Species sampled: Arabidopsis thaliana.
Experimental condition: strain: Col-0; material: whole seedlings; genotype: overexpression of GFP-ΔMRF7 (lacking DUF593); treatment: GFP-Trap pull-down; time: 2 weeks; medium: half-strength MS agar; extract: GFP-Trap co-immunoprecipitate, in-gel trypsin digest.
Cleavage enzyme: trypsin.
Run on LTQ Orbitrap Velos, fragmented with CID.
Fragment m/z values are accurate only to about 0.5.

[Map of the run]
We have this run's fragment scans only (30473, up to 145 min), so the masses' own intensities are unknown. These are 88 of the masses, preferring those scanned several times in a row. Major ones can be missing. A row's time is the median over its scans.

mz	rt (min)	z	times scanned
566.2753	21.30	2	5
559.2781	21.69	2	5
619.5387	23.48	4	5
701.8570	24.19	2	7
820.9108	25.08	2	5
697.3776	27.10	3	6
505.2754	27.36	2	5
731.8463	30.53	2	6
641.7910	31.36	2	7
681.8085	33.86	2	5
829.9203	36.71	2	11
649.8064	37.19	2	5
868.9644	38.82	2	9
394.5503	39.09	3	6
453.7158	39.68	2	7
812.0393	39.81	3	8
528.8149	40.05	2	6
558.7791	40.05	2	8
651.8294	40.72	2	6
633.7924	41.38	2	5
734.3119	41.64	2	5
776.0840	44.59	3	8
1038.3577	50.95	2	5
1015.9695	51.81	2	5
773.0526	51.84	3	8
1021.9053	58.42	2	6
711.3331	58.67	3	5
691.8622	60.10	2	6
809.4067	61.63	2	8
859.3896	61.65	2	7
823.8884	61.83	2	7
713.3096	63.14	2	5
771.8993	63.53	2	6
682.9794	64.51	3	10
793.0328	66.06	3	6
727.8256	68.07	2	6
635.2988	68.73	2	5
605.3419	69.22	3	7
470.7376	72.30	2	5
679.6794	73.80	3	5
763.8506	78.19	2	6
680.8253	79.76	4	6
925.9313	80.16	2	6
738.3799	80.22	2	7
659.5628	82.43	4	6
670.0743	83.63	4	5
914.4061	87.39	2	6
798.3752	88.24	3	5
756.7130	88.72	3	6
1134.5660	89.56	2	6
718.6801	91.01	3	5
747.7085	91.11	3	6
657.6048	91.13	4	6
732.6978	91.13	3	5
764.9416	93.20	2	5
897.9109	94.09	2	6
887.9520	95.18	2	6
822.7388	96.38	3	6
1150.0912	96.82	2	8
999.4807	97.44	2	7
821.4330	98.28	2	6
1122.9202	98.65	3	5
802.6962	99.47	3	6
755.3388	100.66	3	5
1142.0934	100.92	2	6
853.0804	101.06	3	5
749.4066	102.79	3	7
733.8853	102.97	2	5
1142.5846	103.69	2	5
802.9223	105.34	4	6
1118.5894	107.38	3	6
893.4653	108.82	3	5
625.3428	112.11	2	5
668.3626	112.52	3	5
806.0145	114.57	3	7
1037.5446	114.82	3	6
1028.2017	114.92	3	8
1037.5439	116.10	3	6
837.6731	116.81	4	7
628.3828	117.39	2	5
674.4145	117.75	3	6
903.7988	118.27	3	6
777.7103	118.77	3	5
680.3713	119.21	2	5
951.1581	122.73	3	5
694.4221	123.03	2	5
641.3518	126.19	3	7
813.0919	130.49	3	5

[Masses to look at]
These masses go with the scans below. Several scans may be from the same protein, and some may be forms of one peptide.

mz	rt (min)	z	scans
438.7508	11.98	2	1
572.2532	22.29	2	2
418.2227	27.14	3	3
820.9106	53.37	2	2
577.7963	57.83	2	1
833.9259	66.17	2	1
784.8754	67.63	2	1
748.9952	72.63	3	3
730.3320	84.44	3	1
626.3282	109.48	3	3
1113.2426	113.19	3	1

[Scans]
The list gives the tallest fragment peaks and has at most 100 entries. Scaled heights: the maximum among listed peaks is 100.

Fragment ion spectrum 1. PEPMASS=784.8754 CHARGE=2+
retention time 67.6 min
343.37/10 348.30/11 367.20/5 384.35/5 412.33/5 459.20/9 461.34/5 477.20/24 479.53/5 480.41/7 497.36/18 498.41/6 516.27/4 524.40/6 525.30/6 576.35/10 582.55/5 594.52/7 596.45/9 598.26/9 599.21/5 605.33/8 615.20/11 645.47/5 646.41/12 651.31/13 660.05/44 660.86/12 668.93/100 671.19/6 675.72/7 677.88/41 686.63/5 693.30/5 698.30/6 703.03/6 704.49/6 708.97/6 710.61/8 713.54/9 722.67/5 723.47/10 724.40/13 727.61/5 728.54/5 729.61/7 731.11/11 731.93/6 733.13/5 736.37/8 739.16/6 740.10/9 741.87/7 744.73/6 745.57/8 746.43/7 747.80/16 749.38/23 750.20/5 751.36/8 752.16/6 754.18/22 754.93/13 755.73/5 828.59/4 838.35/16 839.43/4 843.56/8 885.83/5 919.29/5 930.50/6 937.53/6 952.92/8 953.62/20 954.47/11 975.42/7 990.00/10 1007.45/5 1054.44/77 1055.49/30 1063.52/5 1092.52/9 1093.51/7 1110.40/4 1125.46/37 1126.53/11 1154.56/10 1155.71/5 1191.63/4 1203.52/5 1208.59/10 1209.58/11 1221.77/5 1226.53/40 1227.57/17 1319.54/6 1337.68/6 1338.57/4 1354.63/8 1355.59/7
Suggested sequence: TIQTATDDFVESNK
P(correct): 99%
Protein: Cysteine-rich receptor-like protein kinase 10 (CRK10, Q8GYA4)
Peak assignments: 348.30: y3 | 459.20: y4-H2O | 477.20: y4 | 576.35: y5 | 598.26: b6-H2O | 668.93: y12-H2O 2+ | 677.88: y12 2+ | 723.47: y6 | 838.35: y7 | 839.43: y7 isotope | 975.42: b9-H2O | 1054.44: y9 | 1055.49: y9 isotope | 1092.52: b10 | 1093.51: b10 isotope | 1125.46: y10 | 1126.53: y10 isotope | 1203.52: b11-H2O | 1208.59: y11-H2O | 1209.58: y11-NH3 | 1226.53: y11 | 1227.57: y11 isotope | 1354.63: y12 | 1355.59: y12 isotope

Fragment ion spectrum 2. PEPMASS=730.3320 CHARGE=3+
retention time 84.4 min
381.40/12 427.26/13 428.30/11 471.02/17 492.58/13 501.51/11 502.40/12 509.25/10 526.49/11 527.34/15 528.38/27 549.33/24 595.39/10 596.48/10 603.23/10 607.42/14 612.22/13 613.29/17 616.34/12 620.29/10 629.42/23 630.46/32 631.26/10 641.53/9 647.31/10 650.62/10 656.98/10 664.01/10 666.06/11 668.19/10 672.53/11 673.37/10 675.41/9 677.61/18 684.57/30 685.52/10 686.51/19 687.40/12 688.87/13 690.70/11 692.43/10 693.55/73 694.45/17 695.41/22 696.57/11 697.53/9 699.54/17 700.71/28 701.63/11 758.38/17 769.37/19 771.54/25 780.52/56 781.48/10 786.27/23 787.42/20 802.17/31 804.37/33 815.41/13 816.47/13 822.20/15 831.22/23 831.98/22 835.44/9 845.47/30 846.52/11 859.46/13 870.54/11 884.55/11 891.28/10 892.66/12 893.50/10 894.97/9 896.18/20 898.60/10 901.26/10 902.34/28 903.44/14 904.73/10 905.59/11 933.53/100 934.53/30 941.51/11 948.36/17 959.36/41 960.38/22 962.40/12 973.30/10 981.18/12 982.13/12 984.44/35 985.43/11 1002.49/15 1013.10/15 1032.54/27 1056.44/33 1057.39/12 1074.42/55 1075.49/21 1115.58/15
Suggested sequence: GTGTANQC[+71.0371]PTIDGGSETFSFK
P(correct): 90%
Protein: Oxygen-evolving enhancer protein 1-1, chloroplastic (PSBO1, P23321) (or a close relative)
Peak assignments: 381.40: y3 | 528.38: y4 | 629.42: y5 | 630.46: b7 | 693.55: y13 2+ | 758.38: y6 | 780.52: y14 2+ | 804.37: b8 | 845.47: y7 | 846.52: y7 isotope | 902.34: y8 | 903.44: y8 isotope | 959.36: y9 | 960.38: y9 isotope | 1002.49: b10 | 1074.42: y10 | 1075.49: y10 isotope | 1115.58: b11

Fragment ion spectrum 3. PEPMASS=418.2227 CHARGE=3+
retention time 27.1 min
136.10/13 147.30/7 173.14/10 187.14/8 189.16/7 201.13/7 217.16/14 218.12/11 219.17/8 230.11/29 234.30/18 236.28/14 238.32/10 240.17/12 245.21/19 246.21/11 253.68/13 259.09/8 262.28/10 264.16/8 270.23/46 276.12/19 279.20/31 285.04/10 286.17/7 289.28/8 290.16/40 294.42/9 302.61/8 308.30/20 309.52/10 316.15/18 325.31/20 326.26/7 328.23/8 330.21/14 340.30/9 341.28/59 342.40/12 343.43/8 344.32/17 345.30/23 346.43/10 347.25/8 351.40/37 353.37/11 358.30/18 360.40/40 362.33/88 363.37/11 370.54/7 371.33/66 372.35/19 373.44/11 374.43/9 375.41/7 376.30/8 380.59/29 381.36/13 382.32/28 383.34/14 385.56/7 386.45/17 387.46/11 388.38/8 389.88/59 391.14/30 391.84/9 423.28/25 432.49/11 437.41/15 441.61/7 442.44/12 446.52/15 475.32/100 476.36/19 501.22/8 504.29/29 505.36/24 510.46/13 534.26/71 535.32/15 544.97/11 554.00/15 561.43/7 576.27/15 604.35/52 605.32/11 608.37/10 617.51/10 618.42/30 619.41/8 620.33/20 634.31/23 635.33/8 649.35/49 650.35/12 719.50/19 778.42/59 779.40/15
Suggested sequence: RLTYDEIQSK
P(correct): 99%
Protein: Oxygen-evolving enhancer protein 1-1, chloroplastic (PSBO1, P23321) (or a close relative)
Peak assignments: 136.10: imm(Y) | 217.16: y2-NH3 | 270.23: b2 | 325.31: b5 2+ | 360.40: y6 2+ | 362.33: y3 | 363.37: y3 isotope | 371.33: b3 | 372.35: b3 isotope | 389.88: b6 2+ | 446.52: b7 2+ | 475.32: y4 | 476.36: y4 isotope | 510.46: b8 2+ | 534.26: b4 | 535.32: b4 isotope | 554.00: b9 2+ | 604.35: y5 | 605.32: y5 isotope | 649.35: b5 | 650.35: b5 isotope | 778.42: b6 | 779.40: b6 isotope

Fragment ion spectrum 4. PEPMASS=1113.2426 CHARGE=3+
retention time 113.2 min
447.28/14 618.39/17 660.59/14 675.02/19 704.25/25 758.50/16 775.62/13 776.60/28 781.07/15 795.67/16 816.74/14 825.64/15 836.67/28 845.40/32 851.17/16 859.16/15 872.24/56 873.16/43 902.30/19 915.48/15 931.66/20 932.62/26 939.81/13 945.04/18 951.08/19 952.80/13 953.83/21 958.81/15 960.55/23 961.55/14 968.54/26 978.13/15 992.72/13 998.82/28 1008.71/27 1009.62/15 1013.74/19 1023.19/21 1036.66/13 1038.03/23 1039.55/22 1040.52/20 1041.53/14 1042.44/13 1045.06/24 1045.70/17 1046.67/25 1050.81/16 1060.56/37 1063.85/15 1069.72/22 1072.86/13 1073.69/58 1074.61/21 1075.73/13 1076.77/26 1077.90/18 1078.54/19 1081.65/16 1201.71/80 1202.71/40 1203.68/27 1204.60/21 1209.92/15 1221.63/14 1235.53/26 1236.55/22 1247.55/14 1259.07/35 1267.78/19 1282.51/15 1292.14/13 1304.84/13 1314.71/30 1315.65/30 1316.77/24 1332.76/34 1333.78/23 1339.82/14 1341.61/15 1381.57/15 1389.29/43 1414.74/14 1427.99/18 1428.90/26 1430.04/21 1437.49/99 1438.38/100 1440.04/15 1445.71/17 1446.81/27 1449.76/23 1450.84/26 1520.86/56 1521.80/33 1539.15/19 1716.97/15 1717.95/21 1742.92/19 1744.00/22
Suggested sequence: unknown

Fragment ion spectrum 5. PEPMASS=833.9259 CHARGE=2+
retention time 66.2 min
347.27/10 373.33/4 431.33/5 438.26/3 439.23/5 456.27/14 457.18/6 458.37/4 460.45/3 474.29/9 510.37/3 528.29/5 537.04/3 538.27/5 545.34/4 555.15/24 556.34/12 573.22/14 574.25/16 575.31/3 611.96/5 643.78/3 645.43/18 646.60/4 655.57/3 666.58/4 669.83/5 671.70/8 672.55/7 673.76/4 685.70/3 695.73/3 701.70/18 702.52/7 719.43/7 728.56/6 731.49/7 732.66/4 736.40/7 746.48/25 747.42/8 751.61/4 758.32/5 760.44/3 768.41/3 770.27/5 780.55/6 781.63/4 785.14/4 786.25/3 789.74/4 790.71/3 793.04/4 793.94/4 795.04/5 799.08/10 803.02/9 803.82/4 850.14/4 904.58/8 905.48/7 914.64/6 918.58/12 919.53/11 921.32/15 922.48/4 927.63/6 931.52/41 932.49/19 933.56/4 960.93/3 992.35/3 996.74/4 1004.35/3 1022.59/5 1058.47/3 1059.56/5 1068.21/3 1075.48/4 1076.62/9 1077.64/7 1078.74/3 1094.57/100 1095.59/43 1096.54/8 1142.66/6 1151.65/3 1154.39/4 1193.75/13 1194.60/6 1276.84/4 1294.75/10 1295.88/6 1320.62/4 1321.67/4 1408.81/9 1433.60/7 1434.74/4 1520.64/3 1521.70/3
Suggested sequence: [+57.0215]-SNNTVYNATAGGIISK
P(correct): 70%
Protein: Cytochrome f (petA, P56771), if the peptide is right
Peak assignments: 347.27: y3 | 456.27: b4-H2O | 460.45: y4 | 474.29: b4 | 545.34: a5 | 555.15: b5-H2O | 556.34: b5-H2O isotope | 573.22: b5 | 574.25: y6 | 575.31: y6 isotope | 645.43: y7 | 646.60: y7 isotope | 719.43: b6-NH3 | 728.56: y8-H2O | 736.40: b6 | 746.48: y8 | 747.42: y8 isotope | 921.32: b8 | 922.48: b8 isotope | 931.52: y10 | 932.49: y10 isotope | 1022.59: b9 | 1075.48: b10-H2O | 1076.62: y11-H2O | 1094.57: y11 | 1095.59: y11 isotope | 1193.75: y12 | 1194.60: y12 isotope | 1294.75: y13 | 1295.88: y13 isotope | 1320.62: b13 | 1321.67: b13 isotope | 1408.81: y14

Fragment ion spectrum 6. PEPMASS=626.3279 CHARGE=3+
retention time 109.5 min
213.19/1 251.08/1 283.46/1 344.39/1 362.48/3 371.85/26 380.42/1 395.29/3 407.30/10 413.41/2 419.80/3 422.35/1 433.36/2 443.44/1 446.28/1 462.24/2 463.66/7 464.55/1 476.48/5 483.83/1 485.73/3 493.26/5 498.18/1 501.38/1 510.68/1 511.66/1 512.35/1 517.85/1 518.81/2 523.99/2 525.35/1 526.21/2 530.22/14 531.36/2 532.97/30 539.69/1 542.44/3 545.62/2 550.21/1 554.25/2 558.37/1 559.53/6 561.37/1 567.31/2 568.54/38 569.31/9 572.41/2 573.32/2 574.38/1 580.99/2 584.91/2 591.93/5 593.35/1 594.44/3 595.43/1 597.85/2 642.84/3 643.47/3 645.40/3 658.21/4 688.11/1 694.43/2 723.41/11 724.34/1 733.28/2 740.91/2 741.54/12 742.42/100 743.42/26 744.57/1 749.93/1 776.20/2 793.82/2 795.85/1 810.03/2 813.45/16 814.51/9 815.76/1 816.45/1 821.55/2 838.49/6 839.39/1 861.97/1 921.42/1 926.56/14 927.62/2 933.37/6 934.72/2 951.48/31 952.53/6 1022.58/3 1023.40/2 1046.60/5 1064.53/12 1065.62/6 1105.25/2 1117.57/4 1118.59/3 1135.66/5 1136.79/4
Suggested sequence: YSEITFPILAPDPATNK
P(correct): 99%
Protein: Cytochrome f (petA, P56771)
Peak assignments: 371.85: y7 2+ | 407.30: y8 2+ | 476.48: b8 2+ | 493.26: b4 | 530.22: y5 | 531.36: y5 isotope | 532.97: b9 2+ | 568.54: b10 2+ | 594.44: b5 | 595.43: b5 isotope | 645.40: y6 | 742.42: y7 | 743.42: y7 isotope | 813.45: y8 | 814.51: y8 isotope | 838.49: b7 | 839.39: b7 isotope | 926.56: y9 | 927.62: y9 isotope | 951.48: b8 | 952.53: b8 isotope | 1022.58: y10-NH3 | 1023.40: y10-NH3 isotope | 1046.60: b9-H2O | 1064.53: b9 | 1065.62: b9 isotope | 1135.66: b10

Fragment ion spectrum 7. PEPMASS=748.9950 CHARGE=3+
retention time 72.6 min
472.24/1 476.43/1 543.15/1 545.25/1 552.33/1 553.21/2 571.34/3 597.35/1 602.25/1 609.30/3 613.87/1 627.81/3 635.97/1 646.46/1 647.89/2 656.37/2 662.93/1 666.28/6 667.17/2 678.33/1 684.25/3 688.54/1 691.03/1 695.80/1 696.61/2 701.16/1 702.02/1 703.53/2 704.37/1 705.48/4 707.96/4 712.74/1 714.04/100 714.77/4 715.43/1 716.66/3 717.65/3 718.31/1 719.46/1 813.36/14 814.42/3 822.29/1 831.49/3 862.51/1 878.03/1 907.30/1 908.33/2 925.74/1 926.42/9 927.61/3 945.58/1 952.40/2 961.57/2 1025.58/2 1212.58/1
Suggested sequence: M[+15.9949]REEEMESSSEGETNKISR
P(correct): 25%
Peak assignments: 647.89: y12 2+ | 703.53: y13-H2O 2+

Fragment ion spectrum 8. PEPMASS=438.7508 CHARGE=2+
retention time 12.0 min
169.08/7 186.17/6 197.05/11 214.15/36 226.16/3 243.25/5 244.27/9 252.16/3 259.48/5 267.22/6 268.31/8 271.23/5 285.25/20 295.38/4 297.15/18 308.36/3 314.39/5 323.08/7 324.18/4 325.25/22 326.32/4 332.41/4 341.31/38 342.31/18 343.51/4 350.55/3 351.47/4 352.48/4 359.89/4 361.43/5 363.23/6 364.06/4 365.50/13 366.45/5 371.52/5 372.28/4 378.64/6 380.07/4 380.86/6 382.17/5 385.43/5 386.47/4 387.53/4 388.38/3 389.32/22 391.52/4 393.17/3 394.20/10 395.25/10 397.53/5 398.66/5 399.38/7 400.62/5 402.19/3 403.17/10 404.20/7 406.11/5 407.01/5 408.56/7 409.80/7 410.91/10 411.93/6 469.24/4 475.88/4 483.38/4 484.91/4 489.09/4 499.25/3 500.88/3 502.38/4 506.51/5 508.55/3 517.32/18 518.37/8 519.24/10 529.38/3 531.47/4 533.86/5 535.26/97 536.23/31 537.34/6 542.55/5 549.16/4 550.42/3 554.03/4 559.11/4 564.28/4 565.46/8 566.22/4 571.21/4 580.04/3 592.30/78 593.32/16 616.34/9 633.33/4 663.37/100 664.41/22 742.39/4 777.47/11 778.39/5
Suggested sequence: VNAGPPPPK
P(correct): 99%
Protein: RNA-binding protein CP29B, chloroplastic (CP29B, Q9ZUU4) (or a close relative)
Peak assignments: 186.17: a2 | 197.05: b2-NH3 | 214.15: b2 | 244.27: y2 | 267.22: b3-H2O | 268.31: y5 2+ or b3-NH3 | 285.25: b3 | 325.25: b4-NH3 | 341.31: y3 | 389.32: y8 2+ | 519.24: b6-NH3 | 535.26: y5 | 592.30: y6 | 593.32: y6 isotope | 616.34: b7-NH3 | 633.33: b7 | 663.37: y7 | 664.41: y7 isotope | 777.47: y8 | 778.39: y8 isotope

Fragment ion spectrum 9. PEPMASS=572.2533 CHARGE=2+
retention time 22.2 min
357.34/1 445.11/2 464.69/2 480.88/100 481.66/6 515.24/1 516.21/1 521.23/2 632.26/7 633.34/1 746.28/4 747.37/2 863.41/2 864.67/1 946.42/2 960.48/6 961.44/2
Suggested sequence: EM[+15.9949]ETRSDFL
P(correct): 40%
Protein: Uncharacterized protein (AN1_LOCUS6300, A0A654EQ33), if the peptide is right
Peak assignments: 480.88: y4

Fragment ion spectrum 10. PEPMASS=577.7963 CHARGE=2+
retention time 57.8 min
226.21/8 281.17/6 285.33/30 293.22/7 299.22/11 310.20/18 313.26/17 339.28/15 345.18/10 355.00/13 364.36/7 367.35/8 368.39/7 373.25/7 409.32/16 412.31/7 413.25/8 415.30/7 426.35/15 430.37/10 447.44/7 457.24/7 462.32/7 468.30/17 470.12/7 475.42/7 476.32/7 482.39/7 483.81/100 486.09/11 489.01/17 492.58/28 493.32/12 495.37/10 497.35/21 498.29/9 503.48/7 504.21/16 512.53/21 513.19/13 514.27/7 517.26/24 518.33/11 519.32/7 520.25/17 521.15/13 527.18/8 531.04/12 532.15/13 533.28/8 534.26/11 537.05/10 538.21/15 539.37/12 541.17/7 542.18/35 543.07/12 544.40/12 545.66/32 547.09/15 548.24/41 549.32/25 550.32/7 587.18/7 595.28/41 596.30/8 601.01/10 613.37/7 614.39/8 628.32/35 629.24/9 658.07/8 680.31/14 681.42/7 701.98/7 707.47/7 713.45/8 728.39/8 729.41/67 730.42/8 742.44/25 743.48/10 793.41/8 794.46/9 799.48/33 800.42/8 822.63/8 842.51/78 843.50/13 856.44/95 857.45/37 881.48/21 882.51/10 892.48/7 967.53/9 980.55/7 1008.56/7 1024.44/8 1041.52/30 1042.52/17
Suggested sequence: IGQGGFGEVYK
P(correct): 90%
Other candidates: LGQGGFGEVYK, probability 10%
Mass alone cannot separate the I and L versions.
Protein: Cysteine-rich receptor-like protein kinase 10 (CRK10, Q8GYA4) (or a close relative)
Peak assignments (first sequence): 281.17: b3-H2O | 293.22: y2-NH3 | 299.22: b3 | 310.20: y2 | 339.28: b4-NH3 | 409.32: y3 | 413.25: b5 | 520.25: y4-H2O | 538.21: y4 | 595.28: y5 | 596.30: y5 isotope | 728.39: b8-H2O | 742.44: y6 | 743.48: y6 isotope | 799.48: y7 | 800.42: y7 isotope | 856.44: y8 | 857.45: y8 isotope | 980.55: a10 | 1008.56: b10 | 1024.44: y10-NH3 | 1041.52: y10 | 1042.52: y10 isotope

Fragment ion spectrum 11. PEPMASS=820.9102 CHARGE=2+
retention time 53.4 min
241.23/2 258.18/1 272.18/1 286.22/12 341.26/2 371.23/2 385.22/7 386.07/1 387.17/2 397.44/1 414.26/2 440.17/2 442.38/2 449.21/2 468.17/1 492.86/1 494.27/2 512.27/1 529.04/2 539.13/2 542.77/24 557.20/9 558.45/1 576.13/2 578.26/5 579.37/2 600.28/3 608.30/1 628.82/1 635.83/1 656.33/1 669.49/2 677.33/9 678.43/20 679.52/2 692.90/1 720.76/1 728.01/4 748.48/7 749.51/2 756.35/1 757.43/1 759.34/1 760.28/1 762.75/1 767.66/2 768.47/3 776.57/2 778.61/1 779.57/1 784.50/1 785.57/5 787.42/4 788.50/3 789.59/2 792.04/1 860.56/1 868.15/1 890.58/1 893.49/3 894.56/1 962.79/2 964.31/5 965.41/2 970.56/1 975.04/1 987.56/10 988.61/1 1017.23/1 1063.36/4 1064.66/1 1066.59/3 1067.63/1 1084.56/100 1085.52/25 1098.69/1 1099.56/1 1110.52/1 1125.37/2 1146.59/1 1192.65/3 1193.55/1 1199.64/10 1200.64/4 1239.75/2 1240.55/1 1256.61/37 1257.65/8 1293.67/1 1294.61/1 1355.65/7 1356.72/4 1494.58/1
Suggested sequence: DAVVGDPPAAAVETNSK
P(correct): 99%
Protein: Cysteine-rich and transmembrane domain-containing protein PCC1 (PCC1, Q94C26) (or a close relative)
Peak assignments: 286.22: b3 | 385.22: b4 | 386.07: b4 isotope | 539.13: b6-H2O | 542.77: y11 2+ | 557.20: b6 | 578.26: y5 | 579.37: y5 isotope | 600.28: y12 2+ | 677.33: y6 | 678.43: y14 2+ | 728.01: y15 2+ | 748.48: y7 | 749.51: y7 isotope | 893.49: b10 | 894.56: b10 isotope | 964.31: b11 | 965.41: b11 isotope | 987.56: y10 | 988.61: y10 isotope | 1063.36: b12 | 1066.59: y11-H2O | 1067.63: y11-H2O isotope | 1084.56: y11 | 1085.52: y11 isotope | 1192.65: b13 | 1193.55: b13 isotope | 1199.64: y12 | 1200.64: y12 isotope | 1256.61: y13 | 1257.65: y13 isotope | 1355.65: y14 | 1356.72: y14 isotope

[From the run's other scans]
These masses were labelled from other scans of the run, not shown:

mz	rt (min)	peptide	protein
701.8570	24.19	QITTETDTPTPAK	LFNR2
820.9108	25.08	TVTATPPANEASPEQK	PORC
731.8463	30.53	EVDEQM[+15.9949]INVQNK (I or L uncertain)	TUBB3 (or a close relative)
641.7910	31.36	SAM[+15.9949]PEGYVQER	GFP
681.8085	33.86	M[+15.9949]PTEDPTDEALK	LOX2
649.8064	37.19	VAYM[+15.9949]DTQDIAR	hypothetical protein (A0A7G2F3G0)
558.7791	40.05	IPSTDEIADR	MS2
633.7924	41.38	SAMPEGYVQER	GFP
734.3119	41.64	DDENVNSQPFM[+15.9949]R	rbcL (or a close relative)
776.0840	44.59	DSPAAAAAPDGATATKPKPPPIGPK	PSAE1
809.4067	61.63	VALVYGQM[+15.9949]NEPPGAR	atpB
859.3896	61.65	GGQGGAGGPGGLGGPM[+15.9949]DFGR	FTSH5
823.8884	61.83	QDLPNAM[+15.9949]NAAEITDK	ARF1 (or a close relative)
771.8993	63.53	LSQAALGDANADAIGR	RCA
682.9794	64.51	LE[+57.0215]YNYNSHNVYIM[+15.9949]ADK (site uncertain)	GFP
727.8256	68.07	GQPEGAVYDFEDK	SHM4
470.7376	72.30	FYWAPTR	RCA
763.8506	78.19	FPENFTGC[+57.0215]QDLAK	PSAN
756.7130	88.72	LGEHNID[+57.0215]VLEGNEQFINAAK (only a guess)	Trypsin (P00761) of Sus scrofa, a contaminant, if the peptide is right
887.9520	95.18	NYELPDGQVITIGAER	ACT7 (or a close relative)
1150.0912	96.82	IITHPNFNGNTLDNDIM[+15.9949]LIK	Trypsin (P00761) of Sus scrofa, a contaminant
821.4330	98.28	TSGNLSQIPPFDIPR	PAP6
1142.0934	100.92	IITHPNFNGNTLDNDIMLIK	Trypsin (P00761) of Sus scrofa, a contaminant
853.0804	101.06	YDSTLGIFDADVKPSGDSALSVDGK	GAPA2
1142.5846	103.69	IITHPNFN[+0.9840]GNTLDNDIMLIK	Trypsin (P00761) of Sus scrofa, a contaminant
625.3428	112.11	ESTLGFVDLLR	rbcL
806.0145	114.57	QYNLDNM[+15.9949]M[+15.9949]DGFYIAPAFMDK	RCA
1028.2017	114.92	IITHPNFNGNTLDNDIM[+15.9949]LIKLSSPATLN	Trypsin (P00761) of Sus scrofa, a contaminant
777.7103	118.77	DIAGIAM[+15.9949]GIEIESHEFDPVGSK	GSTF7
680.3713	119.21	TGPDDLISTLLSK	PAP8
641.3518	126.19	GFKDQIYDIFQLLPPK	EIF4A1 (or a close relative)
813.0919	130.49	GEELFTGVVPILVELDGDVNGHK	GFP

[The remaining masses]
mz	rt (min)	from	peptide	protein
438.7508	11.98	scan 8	VNAGPPPPK	CP29B (or a close relative)
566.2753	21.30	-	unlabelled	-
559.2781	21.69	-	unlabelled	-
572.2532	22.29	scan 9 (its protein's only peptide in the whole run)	EM[+15.9949]ETRSDFL (only a guess)	Uncharacterized protein (A0A654EQ33), if the peptide is right (rests on one peptide)
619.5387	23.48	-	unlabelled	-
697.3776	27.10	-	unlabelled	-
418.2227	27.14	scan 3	RLTYDEIQSK	PSBO1 (or a close relative)
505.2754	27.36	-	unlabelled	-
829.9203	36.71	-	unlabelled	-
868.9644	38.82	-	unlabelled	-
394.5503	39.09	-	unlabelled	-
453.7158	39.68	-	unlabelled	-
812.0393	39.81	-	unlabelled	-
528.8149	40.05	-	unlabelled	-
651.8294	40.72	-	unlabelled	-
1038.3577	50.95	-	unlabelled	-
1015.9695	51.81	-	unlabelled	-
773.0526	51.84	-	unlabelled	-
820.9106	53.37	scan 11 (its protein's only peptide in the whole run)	DAVVGDPPAAAVETNSK	PCC1 (or a close relative) (rests on one peptide)
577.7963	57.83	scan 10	IGQGGFGEVYK	CRK10 (or a close relative)
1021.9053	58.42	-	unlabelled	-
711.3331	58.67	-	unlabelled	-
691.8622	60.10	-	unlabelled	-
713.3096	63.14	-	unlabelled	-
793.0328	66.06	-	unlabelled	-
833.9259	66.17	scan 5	[+57.0215]-SNNTVYNATAGGIISK (uncertain)	petA, if the peptide is right
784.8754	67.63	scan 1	TIQTATDDFVESNK	CRK10
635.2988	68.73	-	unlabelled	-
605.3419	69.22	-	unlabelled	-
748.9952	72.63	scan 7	M[+15.9949]REEEMESSSEGETNKISR (only a guess)	-
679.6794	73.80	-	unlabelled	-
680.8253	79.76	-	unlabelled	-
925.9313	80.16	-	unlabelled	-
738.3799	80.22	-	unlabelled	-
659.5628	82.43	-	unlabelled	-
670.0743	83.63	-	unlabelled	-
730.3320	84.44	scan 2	GTGTANQC[+71.0371]PTIDGGSETFSFK	PSBO1 (or a close relative)
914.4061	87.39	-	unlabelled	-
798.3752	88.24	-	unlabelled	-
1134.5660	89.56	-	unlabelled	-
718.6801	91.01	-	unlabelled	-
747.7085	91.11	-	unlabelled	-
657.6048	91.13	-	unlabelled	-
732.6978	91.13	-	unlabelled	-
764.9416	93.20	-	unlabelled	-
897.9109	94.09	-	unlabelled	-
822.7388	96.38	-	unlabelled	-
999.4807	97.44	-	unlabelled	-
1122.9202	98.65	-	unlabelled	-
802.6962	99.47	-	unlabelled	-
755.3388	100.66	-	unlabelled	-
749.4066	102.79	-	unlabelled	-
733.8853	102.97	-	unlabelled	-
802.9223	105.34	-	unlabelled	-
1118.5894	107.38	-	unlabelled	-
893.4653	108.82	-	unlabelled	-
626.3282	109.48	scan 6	YSEITFPILAPDPATNK	petA
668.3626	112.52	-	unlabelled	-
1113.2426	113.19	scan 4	unlabelled	-
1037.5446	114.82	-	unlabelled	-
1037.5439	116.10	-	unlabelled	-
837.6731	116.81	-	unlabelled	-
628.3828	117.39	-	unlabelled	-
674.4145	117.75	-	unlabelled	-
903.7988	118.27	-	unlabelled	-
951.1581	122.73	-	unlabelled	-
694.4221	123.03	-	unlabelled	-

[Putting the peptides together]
- Scans 1 and 10: 2 peptides of Cysteine-rich receptor-like protein kinase 10 (CRK10, Q8GYA4). These scans cover residues 340-364 of its 669 residues. 1 of the peptides could also come from a close relative.
- Scans 2 and 3: 2 peptides of Oxygen-evolving enhancer protein 1-1, chloroplastic (PSBO1, P23321). These scans cover residues 91-100 and 107-127 of its 332 residues. Each could also come from a close relative.